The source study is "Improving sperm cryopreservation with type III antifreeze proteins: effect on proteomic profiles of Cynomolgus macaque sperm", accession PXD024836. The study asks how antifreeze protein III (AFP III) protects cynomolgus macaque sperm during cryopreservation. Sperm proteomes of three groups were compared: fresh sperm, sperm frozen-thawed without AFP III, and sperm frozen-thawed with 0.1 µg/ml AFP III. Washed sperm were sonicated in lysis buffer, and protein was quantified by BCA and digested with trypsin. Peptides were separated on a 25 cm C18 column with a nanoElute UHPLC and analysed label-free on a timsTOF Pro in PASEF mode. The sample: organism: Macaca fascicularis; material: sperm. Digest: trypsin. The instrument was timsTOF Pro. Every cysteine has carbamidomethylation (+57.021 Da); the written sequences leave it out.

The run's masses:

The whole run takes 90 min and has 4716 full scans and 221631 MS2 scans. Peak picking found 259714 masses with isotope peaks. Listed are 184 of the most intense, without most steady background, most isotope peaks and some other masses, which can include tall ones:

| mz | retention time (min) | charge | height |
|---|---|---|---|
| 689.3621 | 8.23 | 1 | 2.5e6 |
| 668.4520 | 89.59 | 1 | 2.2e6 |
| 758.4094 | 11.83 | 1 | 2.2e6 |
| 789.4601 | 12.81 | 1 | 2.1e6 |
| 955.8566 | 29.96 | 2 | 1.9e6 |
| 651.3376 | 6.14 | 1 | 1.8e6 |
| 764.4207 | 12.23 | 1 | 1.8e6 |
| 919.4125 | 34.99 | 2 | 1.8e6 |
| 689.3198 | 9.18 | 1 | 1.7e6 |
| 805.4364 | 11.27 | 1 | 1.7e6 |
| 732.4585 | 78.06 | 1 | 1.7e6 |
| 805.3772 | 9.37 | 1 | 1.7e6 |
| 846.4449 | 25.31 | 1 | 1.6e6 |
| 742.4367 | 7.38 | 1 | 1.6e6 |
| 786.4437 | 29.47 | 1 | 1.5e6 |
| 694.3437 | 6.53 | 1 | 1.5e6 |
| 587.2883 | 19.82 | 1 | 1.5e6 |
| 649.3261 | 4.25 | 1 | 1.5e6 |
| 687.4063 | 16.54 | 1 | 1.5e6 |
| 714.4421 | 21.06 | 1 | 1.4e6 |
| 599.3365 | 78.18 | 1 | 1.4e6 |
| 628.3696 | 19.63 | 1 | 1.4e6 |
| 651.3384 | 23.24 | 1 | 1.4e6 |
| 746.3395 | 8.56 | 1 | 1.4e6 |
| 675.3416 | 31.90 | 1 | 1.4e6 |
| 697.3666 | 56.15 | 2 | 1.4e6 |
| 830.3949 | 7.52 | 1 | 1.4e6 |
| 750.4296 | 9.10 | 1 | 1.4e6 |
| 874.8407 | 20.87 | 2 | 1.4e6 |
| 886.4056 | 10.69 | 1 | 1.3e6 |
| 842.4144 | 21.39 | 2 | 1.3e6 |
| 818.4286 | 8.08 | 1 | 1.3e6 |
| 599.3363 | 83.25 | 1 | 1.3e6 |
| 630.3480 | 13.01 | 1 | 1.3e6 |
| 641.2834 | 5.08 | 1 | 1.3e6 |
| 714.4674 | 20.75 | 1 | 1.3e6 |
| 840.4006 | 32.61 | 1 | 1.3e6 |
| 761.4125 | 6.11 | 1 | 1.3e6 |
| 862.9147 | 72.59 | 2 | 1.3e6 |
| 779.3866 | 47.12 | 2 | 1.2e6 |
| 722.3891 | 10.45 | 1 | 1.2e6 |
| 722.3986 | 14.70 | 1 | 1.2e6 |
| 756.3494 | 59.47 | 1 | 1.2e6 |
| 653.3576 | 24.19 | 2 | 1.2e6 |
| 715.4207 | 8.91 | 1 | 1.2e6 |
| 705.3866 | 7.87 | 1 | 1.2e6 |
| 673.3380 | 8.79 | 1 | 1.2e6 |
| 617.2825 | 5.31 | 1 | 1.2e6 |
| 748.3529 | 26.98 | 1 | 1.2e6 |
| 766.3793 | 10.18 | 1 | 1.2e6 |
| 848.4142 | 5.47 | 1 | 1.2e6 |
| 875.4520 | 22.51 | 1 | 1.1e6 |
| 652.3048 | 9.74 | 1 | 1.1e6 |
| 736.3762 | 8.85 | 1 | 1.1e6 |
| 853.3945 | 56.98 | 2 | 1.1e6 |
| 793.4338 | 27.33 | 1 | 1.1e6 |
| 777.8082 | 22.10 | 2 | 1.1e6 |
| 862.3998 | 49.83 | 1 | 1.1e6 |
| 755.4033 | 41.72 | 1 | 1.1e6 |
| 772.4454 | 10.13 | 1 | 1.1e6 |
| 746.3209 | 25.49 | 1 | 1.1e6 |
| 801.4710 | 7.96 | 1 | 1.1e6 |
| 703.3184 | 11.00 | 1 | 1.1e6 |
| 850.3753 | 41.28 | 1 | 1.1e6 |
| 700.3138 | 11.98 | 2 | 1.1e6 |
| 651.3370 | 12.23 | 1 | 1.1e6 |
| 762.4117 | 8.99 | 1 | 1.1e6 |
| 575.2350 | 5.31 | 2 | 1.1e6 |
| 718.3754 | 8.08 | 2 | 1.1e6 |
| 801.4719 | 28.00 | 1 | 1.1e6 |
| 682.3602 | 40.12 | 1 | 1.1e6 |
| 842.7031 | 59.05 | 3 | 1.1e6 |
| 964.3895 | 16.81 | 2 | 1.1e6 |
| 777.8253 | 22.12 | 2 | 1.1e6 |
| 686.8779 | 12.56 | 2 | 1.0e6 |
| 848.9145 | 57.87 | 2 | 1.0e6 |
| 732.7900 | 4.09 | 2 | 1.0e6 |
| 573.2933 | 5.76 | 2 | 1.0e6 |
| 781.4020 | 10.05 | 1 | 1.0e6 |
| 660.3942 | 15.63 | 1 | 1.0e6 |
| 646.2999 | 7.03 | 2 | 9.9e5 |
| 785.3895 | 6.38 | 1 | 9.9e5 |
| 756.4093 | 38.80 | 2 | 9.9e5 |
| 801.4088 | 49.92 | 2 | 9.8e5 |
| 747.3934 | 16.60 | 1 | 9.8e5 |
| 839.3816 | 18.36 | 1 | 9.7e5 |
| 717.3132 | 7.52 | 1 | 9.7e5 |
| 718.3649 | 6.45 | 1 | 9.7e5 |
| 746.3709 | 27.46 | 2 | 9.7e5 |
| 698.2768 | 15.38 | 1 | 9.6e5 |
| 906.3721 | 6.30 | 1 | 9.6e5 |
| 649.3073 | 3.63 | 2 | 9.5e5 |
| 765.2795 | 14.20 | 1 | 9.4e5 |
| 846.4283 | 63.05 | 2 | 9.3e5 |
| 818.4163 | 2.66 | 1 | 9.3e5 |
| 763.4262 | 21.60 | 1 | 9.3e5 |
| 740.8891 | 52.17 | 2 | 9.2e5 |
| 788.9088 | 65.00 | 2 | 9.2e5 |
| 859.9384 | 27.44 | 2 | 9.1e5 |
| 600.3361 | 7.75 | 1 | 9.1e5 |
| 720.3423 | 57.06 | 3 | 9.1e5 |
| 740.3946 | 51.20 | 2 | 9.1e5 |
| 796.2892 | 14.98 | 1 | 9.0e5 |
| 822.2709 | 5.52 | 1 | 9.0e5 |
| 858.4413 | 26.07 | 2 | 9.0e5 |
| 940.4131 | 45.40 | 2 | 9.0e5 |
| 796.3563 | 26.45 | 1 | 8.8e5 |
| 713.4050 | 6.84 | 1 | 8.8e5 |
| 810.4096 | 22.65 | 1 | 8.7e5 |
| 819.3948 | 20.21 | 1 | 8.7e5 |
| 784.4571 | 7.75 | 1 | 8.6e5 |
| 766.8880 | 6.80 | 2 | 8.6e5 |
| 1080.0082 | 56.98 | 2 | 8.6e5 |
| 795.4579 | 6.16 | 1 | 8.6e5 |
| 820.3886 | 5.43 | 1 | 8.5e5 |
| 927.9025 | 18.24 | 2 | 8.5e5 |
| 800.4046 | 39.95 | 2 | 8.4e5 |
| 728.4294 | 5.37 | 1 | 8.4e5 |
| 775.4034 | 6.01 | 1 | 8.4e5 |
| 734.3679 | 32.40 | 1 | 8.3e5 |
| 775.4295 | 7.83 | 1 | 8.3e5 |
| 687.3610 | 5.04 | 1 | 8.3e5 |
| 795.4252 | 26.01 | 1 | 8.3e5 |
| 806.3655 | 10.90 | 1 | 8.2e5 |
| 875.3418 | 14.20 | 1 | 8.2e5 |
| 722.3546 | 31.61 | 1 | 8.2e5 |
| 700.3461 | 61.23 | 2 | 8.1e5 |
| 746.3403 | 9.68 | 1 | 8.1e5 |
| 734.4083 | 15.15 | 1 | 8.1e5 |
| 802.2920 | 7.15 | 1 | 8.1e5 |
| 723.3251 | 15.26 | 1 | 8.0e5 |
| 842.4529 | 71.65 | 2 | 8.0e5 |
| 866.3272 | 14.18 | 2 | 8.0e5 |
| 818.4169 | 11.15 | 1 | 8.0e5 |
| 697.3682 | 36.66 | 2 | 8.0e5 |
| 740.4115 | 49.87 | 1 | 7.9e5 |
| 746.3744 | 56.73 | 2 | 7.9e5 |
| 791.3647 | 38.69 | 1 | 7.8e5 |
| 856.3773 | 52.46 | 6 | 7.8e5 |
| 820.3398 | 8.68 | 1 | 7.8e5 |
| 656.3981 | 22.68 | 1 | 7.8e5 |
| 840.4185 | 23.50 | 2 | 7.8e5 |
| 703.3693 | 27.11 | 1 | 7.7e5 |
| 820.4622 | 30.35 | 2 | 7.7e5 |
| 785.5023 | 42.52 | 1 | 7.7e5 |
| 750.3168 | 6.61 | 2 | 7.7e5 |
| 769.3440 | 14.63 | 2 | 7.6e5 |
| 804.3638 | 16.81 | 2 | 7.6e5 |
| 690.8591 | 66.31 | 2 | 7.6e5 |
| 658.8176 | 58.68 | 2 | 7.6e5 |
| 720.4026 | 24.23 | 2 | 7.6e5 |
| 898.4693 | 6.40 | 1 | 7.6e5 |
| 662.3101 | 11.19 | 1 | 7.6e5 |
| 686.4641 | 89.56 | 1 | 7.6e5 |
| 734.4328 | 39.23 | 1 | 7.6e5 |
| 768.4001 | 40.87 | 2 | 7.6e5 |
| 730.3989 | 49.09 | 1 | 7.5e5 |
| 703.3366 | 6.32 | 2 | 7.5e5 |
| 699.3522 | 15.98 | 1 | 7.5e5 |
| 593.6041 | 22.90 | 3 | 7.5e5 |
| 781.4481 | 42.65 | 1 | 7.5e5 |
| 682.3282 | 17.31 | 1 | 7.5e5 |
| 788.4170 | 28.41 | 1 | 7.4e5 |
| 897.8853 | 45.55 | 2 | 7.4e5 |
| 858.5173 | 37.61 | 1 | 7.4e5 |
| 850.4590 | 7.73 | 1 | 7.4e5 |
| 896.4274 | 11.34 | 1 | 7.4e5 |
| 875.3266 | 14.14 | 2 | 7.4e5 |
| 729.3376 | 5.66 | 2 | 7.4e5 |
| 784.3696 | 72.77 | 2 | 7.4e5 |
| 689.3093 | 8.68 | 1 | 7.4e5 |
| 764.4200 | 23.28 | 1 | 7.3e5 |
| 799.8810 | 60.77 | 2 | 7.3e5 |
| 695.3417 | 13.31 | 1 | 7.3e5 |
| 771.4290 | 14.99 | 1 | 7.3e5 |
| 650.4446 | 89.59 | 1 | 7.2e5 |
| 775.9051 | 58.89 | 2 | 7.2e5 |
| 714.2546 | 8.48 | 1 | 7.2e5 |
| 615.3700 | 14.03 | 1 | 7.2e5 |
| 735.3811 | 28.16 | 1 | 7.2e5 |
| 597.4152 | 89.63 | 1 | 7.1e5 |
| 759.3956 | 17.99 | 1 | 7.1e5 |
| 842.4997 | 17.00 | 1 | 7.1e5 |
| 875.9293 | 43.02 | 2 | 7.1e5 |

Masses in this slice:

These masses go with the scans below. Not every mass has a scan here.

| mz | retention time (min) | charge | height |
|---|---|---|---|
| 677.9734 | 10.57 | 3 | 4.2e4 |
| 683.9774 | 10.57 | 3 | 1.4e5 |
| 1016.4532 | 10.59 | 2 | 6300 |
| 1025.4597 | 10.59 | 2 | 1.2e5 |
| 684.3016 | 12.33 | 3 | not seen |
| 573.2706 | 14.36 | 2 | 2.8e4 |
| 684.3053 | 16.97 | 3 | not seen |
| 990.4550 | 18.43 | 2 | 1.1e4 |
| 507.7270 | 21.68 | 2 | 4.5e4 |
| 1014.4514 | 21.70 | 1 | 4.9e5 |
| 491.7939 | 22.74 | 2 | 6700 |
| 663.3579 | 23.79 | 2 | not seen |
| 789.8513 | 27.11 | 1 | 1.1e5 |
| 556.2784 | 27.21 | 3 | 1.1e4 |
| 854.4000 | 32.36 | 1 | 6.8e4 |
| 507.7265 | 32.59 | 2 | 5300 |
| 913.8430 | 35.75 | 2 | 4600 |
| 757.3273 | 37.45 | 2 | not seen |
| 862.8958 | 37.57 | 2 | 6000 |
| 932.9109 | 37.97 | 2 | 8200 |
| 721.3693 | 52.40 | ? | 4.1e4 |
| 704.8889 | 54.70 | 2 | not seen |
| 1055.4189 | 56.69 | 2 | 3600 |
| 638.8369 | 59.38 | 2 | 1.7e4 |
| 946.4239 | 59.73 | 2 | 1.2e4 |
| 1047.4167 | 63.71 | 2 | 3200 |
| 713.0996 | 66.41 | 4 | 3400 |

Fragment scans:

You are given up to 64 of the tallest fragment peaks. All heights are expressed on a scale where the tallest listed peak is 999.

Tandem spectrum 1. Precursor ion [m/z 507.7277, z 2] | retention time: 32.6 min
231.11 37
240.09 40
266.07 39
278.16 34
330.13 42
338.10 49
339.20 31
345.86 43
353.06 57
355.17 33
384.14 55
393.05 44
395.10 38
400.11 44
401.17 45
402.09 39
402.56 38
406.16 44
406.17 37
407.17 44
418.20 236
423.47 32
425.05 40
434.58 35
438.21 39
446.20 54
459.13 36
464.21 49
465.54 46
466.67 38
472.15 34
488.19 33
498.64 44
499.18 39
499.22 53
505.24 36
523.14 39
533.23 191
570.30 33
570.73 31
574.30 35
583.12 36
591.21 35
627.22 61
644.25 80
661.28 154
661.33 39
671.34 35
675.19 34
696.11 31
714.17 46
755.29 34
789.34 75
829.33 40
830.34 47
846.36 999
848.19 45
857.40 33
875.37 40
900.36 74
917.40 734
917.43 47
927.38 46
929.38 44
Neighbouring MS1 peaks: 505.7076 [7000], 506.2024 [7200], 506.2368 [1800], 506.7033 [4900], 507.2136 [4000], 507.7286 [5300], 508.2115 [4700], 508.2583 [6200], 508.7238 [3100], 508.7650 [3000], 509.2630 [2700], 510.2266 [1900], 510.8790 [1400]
Proposed sequence: PAGQQDQDR (99%)
Fragment annotation: 401.17 [y3-NH3] | 418.20 [y3] | 464.21 [b5-H2O] | 499.22 [parent-NH3++] | 533.23 [y4] | 644.25 [y5-NH3] | 661.28 [y5] | 789.34 [y6] | 829.33 [y7-NH3] | 846.36 [y7] | 900.36 [y8-NH3] | 917.40 [y8]

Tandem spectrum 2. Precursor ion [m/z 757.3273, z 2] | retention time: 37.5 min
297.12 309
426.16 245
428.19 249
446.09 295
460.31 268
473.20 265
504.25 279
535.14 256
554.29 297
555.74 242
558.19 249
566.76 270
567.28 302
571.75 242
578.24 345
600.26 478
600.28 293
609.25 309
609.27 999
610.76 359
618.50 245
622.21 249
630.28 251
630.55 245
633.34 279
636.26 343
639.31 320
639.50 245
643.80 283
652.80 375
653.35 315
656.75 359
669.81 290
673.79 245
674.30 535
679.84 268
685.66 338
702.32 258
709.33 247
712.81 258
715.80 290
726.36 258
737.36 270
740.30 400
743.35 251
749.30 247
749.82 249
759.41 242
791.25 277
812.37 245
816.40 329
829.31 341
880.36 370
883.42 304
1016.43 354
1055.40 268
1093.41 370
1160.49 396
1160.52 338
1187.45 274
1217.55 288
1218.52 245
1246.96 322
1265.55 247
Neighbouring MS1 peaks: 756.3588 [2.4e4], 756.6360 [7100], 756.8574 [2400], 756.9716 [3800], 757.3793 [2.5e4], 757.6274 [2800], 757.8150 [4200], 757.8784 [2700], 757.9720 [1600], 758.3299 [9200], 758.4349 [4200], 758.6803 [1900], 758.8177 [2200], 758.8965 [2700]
Proposed sequence: not identified

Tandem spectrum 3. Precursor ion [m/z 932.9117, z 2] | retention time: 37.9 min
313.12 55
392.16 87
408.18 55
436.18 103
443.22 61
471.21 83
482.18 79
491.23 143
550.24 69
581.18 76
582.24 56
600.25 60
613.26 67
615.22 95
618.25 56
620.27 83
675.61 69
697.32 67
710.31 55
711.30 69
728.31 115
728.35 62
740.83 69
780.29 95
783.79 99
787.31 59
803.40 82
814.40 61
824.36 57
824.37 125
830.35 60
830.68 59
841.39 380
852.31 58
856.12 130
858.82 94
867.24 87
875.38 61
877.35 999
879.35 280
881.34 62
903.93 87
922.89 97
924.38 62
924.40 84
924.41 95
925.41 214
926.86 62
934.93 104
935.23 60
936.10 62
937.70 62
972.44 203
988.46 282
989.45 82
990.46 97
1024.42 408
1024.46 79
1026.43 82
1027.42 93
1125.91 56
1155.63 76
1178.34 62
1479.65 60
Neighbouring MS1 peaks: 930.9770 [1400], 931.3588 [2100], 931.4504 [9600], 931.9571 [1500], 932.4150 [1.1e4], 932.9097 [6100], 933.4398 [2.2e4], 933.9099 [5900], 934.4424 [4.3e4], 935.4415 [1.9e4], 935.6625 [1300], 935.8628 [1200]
Proposed sequence: LADGNQELFPCEVCGR (90%)
Fragment annotation: 443.22 [a5] | 471.21 [b5] | 491.23 [y4] | 582.24 [b6-NH3] | 728.31 [b7] | 824.37 [b8-NH3] | 841.39 [b8] | 877.35 [y7] | 924.40 [parent-NH3++] | 988.46 [b9] | 1024.42 [y8]

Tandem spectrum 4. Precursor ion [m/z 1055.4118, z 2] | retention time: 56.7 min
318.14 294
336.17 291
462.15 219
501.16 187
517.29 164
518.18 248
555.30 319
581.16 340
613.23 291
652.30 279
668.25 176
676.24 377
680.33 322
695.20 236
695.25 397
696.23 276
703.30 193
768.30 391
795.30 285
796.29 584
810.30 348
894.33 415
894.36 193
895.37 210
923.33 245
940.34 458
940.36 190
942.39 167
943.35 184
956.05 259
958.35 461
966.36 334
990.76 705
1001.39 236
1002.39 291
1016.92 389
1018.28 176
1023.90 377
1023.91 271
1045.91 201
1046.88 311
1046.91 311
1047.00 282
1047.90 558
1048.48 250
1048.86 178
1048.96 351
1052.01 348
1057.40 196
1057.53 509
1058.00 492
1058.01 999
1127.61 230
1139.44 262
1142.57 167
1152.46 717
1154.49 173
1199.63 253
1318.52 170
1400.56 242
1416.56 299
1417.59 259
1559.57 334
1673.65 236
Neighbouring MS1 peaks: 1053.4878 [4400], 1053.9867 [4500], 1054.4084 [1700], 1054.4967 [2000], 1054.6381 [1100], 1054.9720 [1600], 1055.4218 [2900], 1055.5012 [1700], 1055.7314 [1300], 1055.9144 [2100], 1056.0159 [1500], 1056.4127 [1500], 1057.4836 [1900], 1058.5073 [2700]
Proposed sequence: CGTDM(+15.99)ITYPNECTLCMK (80%)
Fragment annotation: 581.16 [b5] | 652.30 [y5] | 676.24 [b6-H2O] | 795.30 [b7] | 940.34 [b8-H2O] | 958.35 [b8] | 1046.88 [parent-NH3++] | 1152.46 [y9] | 1416.56 [y11] | 1559.57 [b13]

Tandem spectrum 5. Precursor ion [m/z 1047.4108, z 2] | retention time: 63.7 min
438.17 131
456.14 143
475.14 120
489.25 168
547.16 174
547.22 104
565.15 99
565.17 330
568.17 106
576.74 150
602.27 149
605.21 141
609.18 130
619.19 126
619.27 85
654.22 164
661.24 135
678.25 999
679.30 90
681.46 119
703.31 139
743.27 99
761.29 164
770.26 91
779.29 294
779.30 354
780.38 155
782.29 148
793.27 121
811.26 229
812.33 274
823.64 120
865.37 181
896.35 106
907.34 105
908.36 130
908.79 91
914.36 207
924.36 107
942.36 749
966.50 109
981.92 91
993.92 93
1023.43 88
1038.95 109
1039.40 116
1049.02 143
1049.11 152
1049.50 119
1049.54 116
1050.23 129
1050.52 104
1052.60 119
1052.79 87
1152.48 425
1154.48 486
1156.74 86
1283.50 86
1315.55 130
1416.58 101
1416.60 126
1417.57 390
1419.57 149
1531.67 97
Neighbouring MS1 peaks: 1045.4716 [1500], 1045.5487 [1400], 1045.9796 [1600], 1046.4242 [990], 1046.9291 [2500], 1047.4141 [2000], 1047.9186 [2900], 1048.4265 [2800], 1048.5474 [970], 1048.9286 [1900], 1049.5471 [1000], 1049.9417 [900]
Proposed sequence: CGTDMITYPNECTLCMK (90%)
Fragment annotation: 438.17 [y3] | 547.16 [b5-H2O] | 565.17 [b5] | 576.74 [y9++] | 678.25 [b6] | 761.29 [b7-H2O] | 779.30 [b7] | 812.33 [y6] | 914.36 [a8] | 924.36 [b8-H2O] | 942.36 [b8] | 1039.40 [b9] | 1152.48 [y9] | 1315.55 [y10] | 1416.60 [y11]

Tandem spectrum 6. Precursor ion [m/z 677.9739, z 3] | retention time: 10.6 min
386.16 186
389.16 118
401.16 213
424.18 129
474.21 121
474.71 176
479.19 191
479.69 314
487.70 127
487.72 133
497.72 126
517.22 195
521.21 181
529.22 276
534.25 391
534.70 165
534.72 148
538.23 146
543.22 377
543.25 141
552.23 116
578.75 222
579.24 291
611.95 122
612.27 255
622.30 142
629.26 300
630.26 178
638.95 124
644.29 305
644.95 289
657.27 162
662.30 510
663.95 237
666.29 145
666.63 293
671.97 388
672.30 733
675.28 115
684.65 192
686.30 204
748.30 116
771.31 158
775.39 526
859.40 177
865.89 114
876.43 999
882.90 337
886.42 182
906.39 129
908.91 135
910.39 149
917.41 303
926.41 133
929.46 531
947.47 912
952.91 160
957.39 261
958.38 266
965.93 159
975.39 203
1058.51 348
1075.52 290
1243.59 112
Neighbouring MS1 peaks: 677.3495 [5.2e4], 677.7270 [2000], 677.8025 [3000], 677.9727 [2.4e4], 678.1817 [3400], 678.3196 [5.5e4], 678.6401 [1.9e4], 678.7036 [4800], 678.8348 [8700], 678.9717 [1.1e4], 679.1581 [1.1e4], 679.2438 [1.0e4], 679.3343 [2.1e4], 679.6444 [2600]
Proposed sequence: no peptide assigned

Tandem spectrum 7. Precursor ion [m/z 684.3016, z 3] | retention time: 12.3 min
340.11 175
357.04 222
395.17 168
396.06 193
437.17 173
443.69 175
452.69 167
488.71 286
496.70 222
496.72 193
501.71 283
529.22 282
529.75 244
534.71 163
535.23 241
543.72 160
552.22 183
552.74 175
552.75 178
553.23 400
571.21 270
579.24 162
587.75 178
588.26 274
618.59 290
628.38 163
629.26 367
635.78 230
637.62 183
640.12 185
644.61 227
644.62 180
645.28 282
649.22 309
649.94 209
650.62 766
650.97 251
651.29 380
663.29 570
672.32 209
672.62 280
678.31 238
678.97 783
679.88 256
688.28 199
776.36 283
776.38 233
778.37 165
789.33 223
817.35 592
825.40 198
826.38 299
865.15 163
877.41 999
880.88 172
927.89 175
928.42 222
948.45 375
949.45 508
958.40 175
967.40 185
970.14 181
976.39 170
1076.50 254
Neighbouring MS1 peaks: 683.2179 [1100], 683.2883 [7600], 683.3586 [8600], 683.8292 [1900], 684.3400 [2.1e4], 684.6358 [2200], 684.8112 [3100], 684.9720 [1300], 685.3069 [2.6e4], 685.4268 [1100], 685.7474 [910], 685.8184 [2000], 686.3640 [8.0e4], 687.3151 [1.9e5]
Proposed sequence: TPSDHHNWQATLQN(+0.98)ESGK (80%)
Fragment annotation: 395.17 [b7++] | 529.75 [y10-H2O++] | 535.23 [y5] | 543.72 [b9-NH3++] | 552.22 [b9++] | 579.24 [b10-NH3++] | 587.75 [b10++] | 629.26 [b11-H2O++] | 645.28 [y6-H2O] | 663.29 [y6] | 678.31 [parent-H2O+++] | 688.28 [int(PSDHHN)] | 776.38 [y7] | 789.33 [b7] | 817.35 [y14-NH3++] | 877.41 [y8] | 880.88 [b15++] | 948.45 [y9] | 1076.50 [y10]

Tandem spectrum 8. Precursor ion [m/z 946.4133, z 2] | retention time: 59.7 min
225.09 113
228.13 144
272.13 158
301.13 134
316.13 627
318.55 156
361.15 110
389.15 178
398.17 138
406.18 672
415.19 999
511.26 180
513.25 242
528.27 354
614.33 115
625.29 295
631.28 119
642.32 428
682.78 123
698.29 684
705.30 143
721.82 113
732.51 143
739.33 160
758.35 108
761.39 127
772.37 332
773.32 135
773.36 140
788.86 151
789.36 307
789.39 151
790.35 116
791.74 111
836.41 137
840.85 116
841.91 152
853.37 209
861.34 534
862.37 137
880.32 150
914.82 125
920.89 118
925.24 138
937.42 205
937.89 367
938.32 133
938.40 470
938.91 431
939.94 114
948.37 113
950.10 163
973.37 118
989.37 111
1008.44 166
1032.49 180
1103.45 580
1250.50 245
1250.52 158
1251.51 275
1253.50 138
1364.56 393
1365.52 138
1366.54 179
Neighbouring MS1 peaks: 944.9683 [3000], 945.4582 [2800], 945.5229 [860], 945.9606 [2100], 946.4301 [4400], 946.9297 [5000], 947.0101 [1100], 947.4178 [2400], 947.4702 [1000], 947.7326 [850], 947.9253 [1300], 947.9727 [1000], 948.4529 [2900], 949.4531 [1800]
Proposed sequence: WEVLNFNQYYEACR (99%)
Fragment annotation: 316.13 [b2] | 389.15 [y3-NH3] | 406.18 [y3] | 415.19 [b3] | 528.27 [b4] | 614.33 [a5] | 625.29 [b5-NH3] | 642.32 [b5] | 682.78 [y10++] | 698.29 [y5] | 739.33 [y11++] | 761.39 [a6] | 772.37 [b6-NH3] | 788.86 [y12++] | 789.39 [b6] | 853.37 [y13++] | 861.34 [y6] | 937.42 [parent-H2O++] | 937.89 [parent-NH3++] | 938.40 [parent-NH3++ isotope] | 1103.45 [y8] | 1250.52 [y9] | 1364.56 [y10]

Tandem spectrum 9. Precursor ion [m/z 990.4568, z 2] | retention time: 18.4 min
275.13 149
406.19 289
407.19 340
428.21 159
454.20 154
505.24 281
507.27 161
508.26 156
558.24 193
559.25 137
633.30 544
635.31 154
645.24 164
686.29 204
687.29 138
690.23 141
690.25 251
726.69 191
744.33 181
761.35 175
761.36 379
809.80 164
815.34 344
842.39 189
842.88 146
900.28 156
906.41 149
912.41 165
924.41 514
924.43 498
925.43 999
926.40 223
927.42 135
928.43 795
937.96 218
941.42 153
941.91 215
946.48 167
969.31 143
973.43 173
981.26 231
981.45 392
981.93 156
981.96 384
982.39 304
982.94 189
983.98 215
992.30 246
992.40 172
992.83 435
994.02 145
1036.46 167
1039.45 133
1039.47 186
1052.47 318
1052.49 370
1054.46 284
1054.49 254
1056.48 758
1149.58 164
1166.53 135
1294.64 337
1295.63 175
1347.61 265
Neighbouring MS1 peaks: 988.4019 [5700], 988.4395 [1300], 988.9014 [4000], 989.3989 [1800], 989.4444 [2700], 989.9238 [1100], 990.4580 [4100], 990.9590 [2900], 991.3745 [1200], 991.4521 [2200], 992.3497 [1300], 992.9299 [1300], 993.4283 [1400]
Proposed sequence: VAQEDGSQIQYQQVCAR (99%)
Fragment annotation: 406.19 [y3] | 428.21 [b4] | 633.30 [y5] | 687.29 [b7] | 744.33 [y6-NH3] | 761.36 [y6] | 815.34 [b8] | 924.43 [y7] | 928.43 [b9] | 981.45 [parent-H2O++] | 981.93 [parent-NH3++] | 1039.47 [b10-NH3] | 1052.49 [y8] | 1056.48 [b10] | 1347.61 [b12]

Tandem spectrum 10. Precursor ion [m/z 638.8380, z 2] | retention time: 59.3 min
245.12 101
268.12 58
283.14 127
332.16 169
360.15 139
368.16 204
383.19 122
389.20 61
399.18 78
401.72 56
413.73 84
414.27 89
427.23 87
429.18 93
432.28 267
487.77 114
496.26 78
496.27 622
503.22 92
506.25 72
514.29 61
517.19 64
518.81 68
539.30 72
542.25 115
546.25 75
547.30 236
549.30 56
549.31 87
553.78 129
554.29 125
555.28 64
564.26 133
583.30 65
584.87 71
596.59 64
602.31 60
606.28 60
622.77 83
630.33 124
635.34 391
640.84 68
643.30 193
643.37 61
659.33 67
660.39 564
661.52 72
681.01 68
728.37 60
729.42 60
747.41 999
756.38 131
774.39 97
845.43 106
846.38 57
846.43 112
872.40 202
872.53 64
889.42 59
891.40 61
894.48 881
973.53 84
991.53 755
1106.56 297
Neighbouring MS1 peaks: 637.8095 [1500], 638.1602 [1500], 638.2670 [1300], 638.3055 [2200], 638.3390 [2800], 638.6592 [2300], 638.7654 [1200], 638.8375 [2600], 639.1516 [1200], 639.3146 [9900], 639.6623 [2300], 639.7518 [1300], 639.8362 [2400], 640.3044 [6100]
Proposed sequence: GIDPFSLDTLAK (99%)
Fragment annotation: 268.12 [b3-H2O] | 332.16 [int(PFS)] | 360.15 [int(DPF)] | 383.19 [b4] | 414.27 [y4-H2O] | 432.28 [y4] | 496.27 [y9++] | 547.30 [y5] | 553.78 [y10++] | 630.33 [parent-NH3++] | 660.39 [y6] | 747.41 [y7] | 894.48 [y8] | 973.53 [y9-H2O] | 991.53 [y9] | 1106.56 [y10]

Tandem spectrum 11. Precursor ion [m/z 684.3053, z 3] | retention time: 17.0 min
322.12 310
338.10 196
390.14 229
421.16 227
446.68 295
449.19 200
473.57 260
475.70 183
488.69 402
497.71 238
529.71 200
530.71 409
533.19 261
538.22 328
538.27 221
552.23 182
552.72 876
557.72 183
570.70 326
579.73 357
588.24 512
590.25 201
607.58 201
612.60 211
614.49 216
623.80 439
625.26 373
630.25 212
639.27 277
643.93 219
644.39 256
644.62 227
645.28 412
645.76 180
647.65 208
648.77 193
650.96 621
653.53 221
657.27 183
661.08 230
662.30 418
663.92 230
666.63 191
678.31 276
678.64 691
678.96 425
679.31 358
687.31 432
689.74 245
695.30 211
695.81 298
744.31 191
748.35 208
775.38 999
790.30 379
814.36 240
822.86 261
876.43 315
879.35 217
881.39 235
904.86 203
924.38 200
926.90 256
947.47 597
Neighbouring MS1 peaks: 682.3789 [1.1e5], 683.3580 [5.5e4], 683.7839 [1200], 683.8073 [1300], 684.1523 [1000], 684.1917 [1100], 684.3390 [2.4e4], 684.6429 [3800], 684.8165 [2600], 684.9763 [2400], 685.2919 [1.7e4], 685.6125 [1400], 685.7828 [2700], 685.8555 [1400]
Proposed sequence: TPSDHHN(+0.98)WQATLQNESGK (85%)
Fragment annotation: 488.69 [b8++] | 538.22 [b5] | 538.27 [y10++] | 552.72 [b9++] | 579.73 [b10-NH3++] | 588.24 [b10++] | 630.25 [b11-NH3++] | 645.28 [y6-NH3] | 657.27 [b6-H2O] | 662.30 [y6] | 678.31 [parent-H2O+++] | 695.30 [b12++] | 695.81 [b12++ isotope] | 748.35 [y13-H2O++] | 775.38 [y7] | 790.30 [b7] | 876.43 [y8] | 924.38 [b16++] | 926.90 [y16++] | 947.47 [y9]

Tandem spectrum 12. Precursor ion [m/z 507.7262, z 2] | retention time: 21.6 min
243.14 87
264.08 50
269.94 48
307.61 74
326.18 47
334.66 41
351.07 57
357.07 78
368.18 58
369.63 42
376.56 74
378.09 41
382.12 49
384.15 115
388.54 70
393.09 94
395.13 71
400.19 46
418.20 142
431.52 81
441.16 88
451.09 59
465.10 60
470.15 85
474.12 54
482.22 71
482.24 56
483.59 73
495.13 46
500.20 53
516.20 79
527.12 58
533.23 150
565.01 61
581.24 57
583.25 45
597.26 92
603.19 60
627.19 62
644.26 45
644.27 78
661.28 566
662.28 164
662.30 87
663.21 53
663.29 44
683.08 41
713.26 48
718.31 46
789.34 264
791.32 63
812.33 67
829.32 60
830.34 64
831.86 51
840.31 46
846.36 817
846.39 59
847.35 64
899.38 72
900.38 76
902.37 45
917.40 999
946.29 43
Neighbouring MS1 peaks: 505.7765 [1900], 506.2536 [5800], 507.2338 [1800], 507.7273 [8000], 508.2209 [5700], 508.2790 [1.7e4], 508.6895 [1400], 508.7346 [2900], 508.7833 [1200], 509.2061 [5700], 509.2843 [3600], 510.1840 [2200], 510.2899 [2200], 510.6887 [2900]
Same precursor as scan 1, but 11 min earlier. The peaks in common include scan 1's y3, y4, y5, y6, y7 and y8.
Proposed sequence: PAGQQDQDR (99%)
Fragment annotation: 400.19 [y3-H2O] | 418.20 [y3] | 500.20 [int(QQDQ)] | 516.20 [y4-NH3] | 533.23 [y4] | 597.26 [b6] | 644.26 [y5-NH3] | 661.28 [y5] | 789.34 [y6] | 846.36 [y7] | 900.38 [y8-NH3] | 917.40 [y8]

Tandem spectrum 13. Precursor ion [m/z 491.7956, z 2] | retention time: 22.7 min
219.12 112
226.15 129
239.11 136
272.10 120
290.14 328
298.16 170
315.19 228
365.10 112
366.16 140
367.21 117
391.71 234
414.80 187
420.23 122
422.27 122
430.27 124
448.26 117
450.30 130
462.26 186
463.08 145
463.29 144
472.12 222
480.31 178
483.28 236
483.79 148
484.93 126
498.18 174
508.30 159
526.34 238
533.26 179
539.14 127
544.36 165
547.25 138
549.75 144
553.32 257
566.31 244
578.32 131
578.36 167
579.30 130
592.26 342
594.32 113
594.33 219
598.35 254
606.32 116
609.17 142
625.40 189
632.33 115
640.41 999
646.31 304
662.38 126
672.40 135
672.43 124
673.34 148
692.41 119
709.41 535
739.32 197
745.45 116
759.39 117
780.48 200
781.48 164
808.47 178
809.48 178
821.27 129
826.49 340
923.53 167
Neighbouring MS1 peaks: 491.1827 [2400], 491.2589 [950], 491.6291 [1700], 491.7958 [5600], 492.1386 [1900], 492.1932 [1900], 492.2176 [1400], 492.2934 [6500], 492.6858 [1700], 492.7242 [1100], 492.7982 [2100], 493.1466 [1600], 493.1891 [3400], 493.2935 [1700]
Proposed sequence: RWPIVGVR (75%)
Fragment annotation: 315.19 [a2] | 430.27 [y4] | 483.28 [parent-NH3++] | 526.34 [y5-NH3] | 553.32 [b4] | 640.41 [y6] | 709.41 [b6] | 780.48 [a7] | 808.47 [b7] | 809.48 [b7 isotope] | 826.49 [y7]

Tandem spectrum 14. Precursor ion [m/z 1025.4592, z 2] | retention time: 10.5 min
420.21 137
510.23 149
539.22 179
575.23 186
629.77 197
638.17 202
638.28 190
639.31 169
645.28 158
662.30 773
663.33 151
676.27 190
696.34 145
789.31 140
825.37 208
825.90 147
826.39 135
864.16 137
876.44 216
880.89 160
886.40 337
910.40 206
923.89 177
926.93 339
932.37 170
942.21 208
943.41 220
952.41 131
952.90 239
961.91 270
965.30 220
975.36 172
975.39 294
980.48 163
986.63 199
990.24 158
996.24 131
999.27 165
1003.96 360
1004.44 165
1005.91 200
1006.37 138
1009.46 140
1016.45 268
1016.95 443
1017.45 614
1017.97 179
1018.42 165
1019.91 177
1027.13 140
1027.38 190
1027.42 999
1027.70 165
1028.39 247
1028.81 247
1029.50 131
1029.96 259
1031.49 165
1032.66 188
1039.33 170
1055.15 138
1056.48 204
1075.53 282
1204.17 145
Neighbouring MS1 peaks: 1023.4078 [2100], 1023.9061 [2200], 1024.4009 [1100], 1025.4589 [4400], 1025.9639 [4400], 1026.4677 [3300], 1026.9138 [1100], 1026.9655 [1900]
Compared with scan 11, this peptide measures about 0.99 Da lighter. Recurring here: that scan's y6 and y8. Moved by the same mass, divided by the ion's charge: scan 11's b7 to 789.31, b16++ to 923.89.
Proposed sequence: TPSDHHNWQATLQNESGK (90%)
Fragment annotation: 420.21 [y4] | 629.77 [b11-NH3++] | 638.28 [b11++] | 645.28 [y6-NH3] | 662.30 [y6] | 789.31 [b7] | 825.37 [y14++] | 876.44 [y8] | 923.89 [b16++] | 943.41 [b17-H2O++] | 952.41 [b17++] | 952.90 [b17++ isotope] | 975.39 [b8] | 1016.45 [parent-H2O++] | 1016.95 [parent-NH3++] | 1017.45 [parent-NH3++ isotope] | 1075.53 [y10]

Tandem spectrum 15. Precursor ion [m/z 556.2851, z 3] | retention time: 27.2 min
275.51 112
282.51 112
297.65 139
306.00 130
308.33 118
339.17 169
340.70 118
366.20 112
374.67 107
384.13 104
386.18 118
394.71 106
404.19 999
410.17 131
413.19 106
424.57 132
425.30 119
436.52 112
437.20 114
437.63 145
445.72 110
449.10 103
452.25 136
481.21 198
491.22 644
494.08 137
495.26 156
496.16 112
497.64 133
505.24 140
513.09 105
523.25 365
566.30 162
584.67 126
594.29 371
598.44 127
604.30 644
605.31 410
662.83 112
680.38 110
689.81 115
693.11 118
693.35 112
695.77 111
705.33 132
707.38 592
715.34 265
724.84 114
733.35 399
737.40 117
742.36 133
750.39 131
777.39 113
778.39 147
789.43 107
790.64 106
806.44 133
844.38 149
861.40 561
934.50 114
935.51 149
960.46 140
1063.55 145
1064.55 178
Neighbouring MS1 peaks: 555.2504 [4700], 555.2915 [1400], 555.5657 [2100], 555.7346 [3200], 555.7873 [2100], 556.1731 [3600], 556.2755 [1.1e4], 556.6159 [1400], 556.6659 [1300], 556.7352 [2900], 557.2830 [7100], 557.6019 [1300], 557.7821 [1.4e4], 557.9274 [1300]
Proposed sequence: IATGHNIVQELSPCK (99%)
Fragment annotation: 297.65 [b6++] | 386.18 [y3-H2O] | 394.71 [b8-H2O++] | 404.19 [y3] | 410.17 [int(TGHN)] | 491.22 [y4] | 566.30 [a6] | 594.29 [b6] | 604.30 [y5] | 662.83 [y11++] | 707.38 [b7] | 715.34 [y6-H2O] | 733.35 [y6] | 777.39 [y14++] | 789.43 [b8-NH3] | 806.44 [b8] | 844.38 [y7-NH3] | 861.40 [y7] | 934.50 [b9] | 960.46 [y8] | 1063.55 [b10] | 1064.55 [b10 isotope]

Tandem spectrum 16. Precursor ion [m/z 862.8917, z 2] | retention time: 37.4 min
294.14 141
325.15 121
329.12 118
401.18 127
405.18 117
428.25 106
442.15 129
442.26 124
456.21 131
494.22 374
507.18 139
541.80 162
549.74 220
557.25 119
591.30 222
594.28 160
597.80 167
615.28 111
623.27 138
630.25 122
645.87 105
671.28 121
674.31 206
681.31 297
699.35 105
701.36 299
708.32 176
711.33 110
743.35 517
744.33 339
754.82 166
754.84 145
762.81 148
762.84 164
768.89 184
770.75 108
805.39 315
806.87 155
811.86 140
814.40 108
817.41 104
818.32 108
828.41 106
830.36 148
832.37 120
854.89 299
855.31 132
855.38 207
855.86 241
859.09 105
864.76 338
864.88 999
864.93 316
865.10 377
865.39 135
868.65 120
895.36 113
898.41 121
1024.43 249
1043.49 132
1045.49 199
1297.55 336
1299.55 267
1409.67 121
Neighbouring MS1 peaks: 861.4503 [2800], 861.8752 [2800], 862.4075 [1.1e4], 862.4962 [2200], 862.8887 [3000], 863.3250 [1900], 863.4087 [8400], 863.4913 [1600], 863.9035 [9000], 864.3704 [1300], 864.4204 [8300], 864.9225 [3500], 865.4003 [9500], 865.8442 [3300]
Proposed sequence: LSQVCLNTEWAEM(+15.99)K (90%)
Fragment annotation: 405.18 [y3-H2O] | 428.25 [b4] | 494.22 [y4] | 701.36 [b6] | 762.84 [y12++] | 1024.43 [y8] | 1045.49 [b9] | 1297.55 [y10]

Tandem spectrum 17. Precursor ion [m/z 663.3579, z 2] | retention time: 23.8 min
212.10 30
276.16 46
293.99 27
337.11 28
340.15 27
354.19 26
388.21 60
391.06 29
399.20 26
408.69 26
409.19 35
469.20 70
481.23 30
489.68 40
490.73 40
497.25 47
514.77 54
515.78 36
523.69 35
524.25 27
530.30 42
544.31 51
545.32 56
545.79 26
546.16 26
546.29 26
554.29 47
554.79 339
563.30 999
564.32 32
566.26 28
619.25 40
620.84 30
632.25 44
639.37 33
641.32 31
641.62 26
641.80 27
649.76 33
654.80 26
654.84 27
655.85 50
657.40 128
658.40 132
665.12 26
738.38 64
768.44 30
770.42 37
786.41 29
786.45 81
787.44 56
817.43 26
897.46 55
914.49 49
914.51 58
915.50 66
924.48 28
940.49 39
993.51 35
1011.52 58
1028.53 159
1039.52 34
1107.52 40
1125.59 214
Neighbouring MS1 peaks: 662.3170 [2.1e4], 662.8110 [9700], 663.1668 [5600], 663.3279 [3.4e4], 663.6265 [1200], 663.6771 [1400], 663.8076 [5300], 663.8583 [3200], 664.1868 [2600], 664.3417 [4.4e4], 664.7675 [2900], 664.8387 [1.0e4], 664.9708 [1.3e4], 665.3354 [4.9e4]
Proposed sequence: SLPNQELRPGSK (99%)
Fragment annotation: 212.10 [int(PN)] | 340.15 [int(PNQ)] | 388.21 [y4] | 469.20 [int(PNQE)] | 514.77 [y9++] | 544.31 [y5] | 554.29 [y10-H2O++] | 554.79 [y10-NH3++] | 563.30 [y10++] | 654.84 [parent-NH3++] | 657.40 [y6] | 738.38 [int(PNQELR)] | 768.44 [y7-H2O] | 786.45 [y7] | 897.46 [y8-NH3] | 914.49 [y8] | 1011.52 [y9-NH3] | 1028.53 [y9] | 1125.59 [y10]

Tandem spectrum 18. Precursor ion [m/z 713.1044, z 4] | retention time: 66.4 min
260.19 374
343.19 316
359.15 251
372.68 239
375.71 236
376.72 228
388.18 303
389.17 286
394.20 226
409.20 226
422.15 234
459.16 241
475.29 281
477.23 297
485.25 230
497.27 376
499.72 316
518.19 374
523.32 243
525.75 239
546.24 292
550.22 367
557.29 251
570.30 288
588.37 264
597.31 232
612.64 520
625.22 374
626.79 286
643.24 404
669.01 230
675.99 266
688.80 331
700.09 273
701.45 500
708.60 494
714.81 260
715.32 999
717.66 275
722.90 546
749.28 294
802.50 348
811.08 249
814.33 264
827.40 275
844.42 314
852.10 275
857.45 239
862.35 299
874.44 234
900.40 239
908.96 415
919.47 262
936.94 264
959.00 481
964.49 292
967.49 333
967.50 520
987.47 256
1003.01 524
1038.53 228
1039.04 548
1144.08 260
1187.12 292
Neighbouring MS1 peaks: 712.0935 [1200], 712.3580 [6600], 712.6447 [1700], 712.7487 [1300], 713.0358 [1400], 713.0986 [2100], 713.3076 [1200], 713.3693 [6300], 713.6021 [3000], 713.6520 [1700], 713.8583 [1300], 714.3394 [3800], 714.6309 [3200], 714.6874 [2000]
Proposed sequence: TCGTGPSLAAVFEDDKNFHTIISQIK (90%)
Fragment annotation: 459.16 [b5-H2O] | 475.29 [y4] | 588.37 [y5] | 643.24 [b7-H2O] | 669.01 [y17+++] | 701.45 [y6] | 708.60 [parent-H2O++++] | 802.50 [y7] | 844.42 [y14++] | 908.96 [y15-H2O++] | 959.00 [y16-NH3++] | 967.50 [y16++] | 1003.01 [y17++] | 1038.53 [y18++] | 1039.04 [y18++ isotope] | 1187.12 [y21++]

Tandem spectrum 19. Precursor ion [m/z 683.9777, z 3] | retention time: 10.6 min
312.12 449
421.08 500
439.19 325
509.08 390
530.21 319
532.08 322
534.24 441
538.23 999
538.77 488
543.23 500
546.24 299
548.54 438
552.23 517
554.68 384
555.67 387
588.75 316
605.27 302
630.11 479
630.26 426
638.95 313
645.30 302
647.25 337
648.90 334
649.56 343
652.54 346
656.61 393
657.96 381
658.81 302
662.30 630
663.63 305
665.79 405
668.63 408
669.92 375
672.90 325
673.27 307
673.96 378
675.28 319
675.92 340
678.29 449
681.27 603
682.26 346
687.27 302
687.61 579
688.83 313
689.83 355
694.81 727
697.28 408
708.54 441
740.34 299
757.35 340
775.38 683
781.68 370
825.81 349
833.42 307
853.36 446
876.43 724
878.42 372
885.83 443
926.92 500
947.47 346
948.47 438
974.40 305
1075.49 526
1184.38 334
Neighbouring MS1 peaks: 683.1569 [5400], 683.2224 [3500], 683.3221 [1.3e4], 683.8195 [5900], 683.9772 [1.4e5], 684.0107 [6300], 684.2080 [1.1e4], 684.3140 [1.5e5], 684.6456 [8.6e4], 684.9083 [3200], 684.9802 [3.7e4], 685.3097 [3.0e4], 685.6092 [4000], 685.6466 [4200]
Relative to scan 11, this peptide measures about 0.98 Da lighter. Recurring here: that scan's y6, y7, y8 and y9. Moved by the same mass, divided by the ion's charge: scan 11's b9++ to 552.23, b12++ to 694.81.
Proposed sequence: TPSDHHNWQATLQNESGK (90%)
Fragment annotation: 534.24 [y5] | 543.23 [b9-H2O++] | 552.23 [b9++] | 662.30 [y6] | 675.28 [b6] | 694.81 [b12++] | 775.38 [y7] | 876.43 [y8] | 947.47 [y9]

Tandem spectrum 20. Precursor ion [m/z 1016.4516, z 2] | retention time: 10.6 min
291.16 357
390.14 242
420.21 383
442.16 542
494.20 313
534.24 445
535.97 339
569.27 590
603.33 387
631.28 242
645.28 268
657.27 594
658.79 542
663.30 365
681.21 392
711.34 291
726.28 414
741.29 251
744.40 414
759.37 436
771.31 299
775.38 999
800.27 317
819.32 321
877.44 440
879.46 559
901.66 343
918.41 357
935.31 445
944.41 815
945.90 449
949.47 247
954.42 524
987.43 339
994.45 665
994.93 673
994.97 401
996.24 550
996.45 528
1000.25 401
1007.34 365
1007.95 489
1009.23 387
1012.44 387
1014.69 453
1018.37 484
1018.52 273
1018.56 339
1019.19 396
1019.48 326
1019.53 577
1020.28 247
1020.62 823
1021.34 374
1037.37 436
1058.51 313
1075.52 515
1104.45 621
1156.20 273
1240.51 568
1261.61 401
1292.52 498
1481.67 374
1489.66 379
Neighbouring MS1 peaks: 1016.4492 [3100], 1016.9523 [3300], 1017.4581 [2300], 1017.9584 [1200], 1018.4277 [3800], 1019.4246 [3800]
Proposed sequence: T(-18.01)PSDHHNWQATLQNESGK (15%) / TPS(-18.01)DHHNWQATLQNESGK (10%) / TPSD(-18.01)HHNWQATLQNESGK (10%)
Fragment annotation for the first candidate: 291.16 [y3] | 420.21 [y4] | 534.24 [y5] | 645.28 [y6-NH3] | 657.27 [b6] | 771.31 [b7] | 775.38 [y7] | 1007.95 [parent-NH3++] | 1058.51 [y10-NH3] | 1075.52 [y10] | 1240.51 [b11-NH3] | 1261.61 [y11] | 1481.67 [b13-NH3]

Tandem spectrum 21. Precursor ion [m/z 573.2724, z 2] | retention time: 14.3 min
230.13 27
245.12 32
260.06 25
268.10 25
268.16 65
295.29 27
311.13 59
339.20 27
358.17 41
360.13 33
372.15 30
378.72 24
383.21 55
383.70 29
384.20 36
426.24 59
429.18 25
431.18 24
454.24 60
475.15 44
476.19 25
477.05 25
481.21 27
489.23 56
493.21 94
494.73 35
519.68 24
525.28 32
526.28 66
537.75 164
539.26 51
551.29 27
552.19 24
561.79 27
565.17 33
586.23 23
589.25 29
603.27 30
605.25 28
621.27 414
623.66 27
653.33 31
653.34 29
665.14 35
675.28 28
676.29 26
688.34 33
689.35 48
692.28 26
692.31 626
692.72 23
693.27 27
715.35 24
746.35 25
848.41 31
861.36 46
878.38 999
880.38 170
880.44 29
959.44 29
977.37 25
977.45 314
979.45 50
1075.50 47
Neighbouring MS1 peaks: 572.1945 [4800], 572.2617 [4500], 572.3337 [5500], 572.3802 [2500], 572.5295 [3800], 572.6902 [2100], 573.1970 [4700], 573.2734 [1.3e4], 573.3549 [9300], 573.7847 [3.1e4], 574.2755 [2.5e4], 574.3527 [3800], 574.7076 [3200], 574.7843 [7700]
Proposed sequence: APVWAQCASR (99%)
Fragment annotation: 245.12 [y2-NH3] | 268.16 [b3] | 311.13 [y5++] | 360.13 [int(AQC)] | 383.21 [int(PVW)] | 426.24 [a4] | 431.18 [y7-NH3++] | 454.24 [b4] | 476.19 [y4-NH3] | 489.23 [y8++] | 493.21 [y4] | 525.28 [b5] | 537.75 [y9++] | 603.27 [y5-H2O] | 621.27 [y5] | 653.34 [b6] | 675.28 [y6-NH3] | 692.31 [y6] | 861.36 [y7-NH3] | 878.38 [y7] | 959.44 [y8-H2O] | 977.45 [y8]

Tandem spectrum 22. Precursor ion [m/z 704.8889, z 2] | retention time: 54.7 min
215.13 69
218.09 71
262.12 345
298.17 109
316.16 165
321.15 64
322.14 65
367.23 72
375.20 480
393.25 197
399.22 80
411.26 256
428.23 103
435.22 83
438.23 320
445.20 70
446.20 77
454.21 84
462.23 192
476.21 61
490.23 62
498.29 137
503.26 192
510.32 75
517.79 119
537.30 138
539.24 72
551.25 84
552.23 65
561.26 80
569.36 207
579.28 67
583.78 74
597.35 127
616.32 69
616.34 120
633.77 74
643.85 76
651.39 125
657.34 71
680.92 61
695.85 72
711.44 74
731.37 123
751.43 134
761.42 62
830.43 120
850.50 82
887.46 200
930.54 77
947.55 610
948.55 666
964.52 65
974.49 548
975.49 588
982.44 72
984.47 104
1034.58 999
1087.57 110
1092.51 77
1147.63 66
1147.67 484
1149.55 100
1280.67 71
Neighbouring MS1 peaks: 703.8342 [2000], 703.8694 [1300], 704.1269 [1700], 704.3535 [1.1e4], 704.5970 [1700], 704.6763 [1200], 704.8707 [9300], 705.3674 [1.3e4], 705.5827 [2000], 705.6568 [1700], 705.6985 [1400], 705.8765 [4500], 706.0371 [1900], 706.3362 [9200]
Proposed sequence: NFISPVTLVYQK (99%)
Fragment annotation: 262.12 [b2] | 298.17 [int(ISP)] | 375.20 [b3] | 411.26 [int(PVTL)] | 438.23 [y3] | 445.20 [b4-NH3] | 462.23 [b4] | 510.32 [int(PVTLV)] | 517.79 [y9++] | 537.30 [y4] | 751.43 [y6] | 850.50 [y7] | 947.55 [y8] | 948.55 [y8 isotope] | 1034.58 [y9] | 1147.67 [y10]
Probable co-eluting peptide: SSFLSGVDLGPMAK (2+), giving 435.22 [b4] | 503.26 [y5] | 579.28 [b6] | 616.34 [y6] | 731.37 [y7] | 830.43 [y8] | 887.46 [y9] | 974.49 [y10] | 1087.57 [y11]

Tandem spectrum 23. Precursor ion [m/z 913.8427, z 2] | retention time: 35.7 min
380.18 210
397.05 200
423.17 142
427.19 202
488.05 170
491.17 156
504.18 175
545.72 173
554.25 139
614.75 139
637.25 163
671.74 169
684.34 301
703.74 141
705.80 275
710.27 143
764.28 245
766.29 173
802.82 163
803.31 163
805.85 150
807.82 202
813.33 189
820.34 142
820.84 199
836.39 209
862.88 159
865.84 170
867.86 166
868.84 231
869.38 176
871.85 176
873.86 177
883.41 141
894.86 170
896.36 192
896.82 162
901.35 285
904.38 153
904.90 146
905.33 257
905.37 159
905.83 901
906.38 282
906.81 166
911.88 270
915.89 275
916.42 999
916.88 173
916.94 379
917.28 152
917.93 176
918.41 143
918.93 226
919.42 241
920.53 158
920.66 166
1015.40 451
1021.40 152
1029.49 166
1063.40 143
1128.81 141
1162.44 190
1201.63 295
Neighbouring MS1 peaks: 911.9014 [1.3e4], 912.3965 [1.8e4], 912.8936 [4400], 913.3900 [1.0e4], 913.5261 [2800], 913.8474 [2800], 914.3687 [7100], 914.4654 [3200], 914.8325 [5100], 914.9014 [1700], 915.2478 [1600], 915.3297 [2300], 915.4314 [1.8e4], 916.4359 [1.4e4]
Proposed sequence: (-17.03)-QMYCVFNHNEDACR (60%)
Fragment annotation: 504.18 [y4-NH3] | 901.35 [y7] | 905.33 [parent-NH3++] | 1015.40 [y8] | 1063.40 [b8]

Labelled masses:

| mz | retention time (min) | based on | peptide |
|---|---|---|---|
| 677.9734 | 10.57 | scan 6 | not assigned |
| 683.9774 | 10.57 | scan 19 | TPSDHHNWQATLQNESGK |
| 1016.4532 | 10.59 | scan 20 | T(-18.01)PSDHHNWQATLQNESGK (only a guess) |
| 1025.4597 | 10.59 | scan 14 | TPSDHHNWQATLQNESGK |
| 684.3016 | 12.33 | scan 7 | TPSDHHNWQATLQN(+0.98)ESGK (uncertain) |
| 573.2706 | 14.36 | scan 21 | APVWAQCASR |
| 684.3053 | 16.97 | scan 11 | TPSDHHN(+0.98)WQATLQNESGK |
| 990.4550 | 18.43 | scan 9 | VAQEDGSQIQYQQVCAR |
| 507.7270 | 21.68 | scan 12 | PAGQQDQDR |
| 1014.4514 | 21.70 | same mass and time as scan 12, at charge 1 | PAGQQDQDR |
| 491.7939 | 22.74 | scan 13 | RWPIVGVR (uncertain) |
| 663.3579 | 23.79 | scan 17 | SLPNQELRPGSK |
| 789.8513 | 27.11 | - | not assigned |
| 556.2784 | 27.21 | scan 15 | IATGHNIVQELSPCK |
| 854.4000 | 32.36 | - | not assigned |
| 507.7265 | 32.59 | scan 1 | PAGQQDQDR |
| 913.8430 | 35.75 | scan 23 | (-17.03)-QMYCVFNHNEDACR (uncertain) |
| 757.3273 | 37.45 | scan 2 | not assigned |
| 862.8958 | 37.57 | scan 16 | LSQVCLNTEWAEM(+15.99)K |
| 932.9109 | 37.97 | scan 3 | LADGNQELFPCEVCGR |
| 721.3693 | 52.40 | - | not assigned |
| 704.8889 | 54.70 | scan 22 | NFISPVTLVYQK |
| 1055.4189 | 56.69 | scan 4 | CGTDM(+15.99)ITYPNECTLCMK (uncertain) |
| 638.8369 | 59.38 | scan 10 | GIDPFSLDTLAK |
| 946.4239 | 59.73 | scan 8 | WEVLNFNQYYEACR |
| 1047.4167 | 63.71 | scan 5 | CGTDMITYPNECTLCMK |
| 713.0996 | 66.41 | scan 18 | TCGTGPSLAAVFEDDKNFHTIISQIK |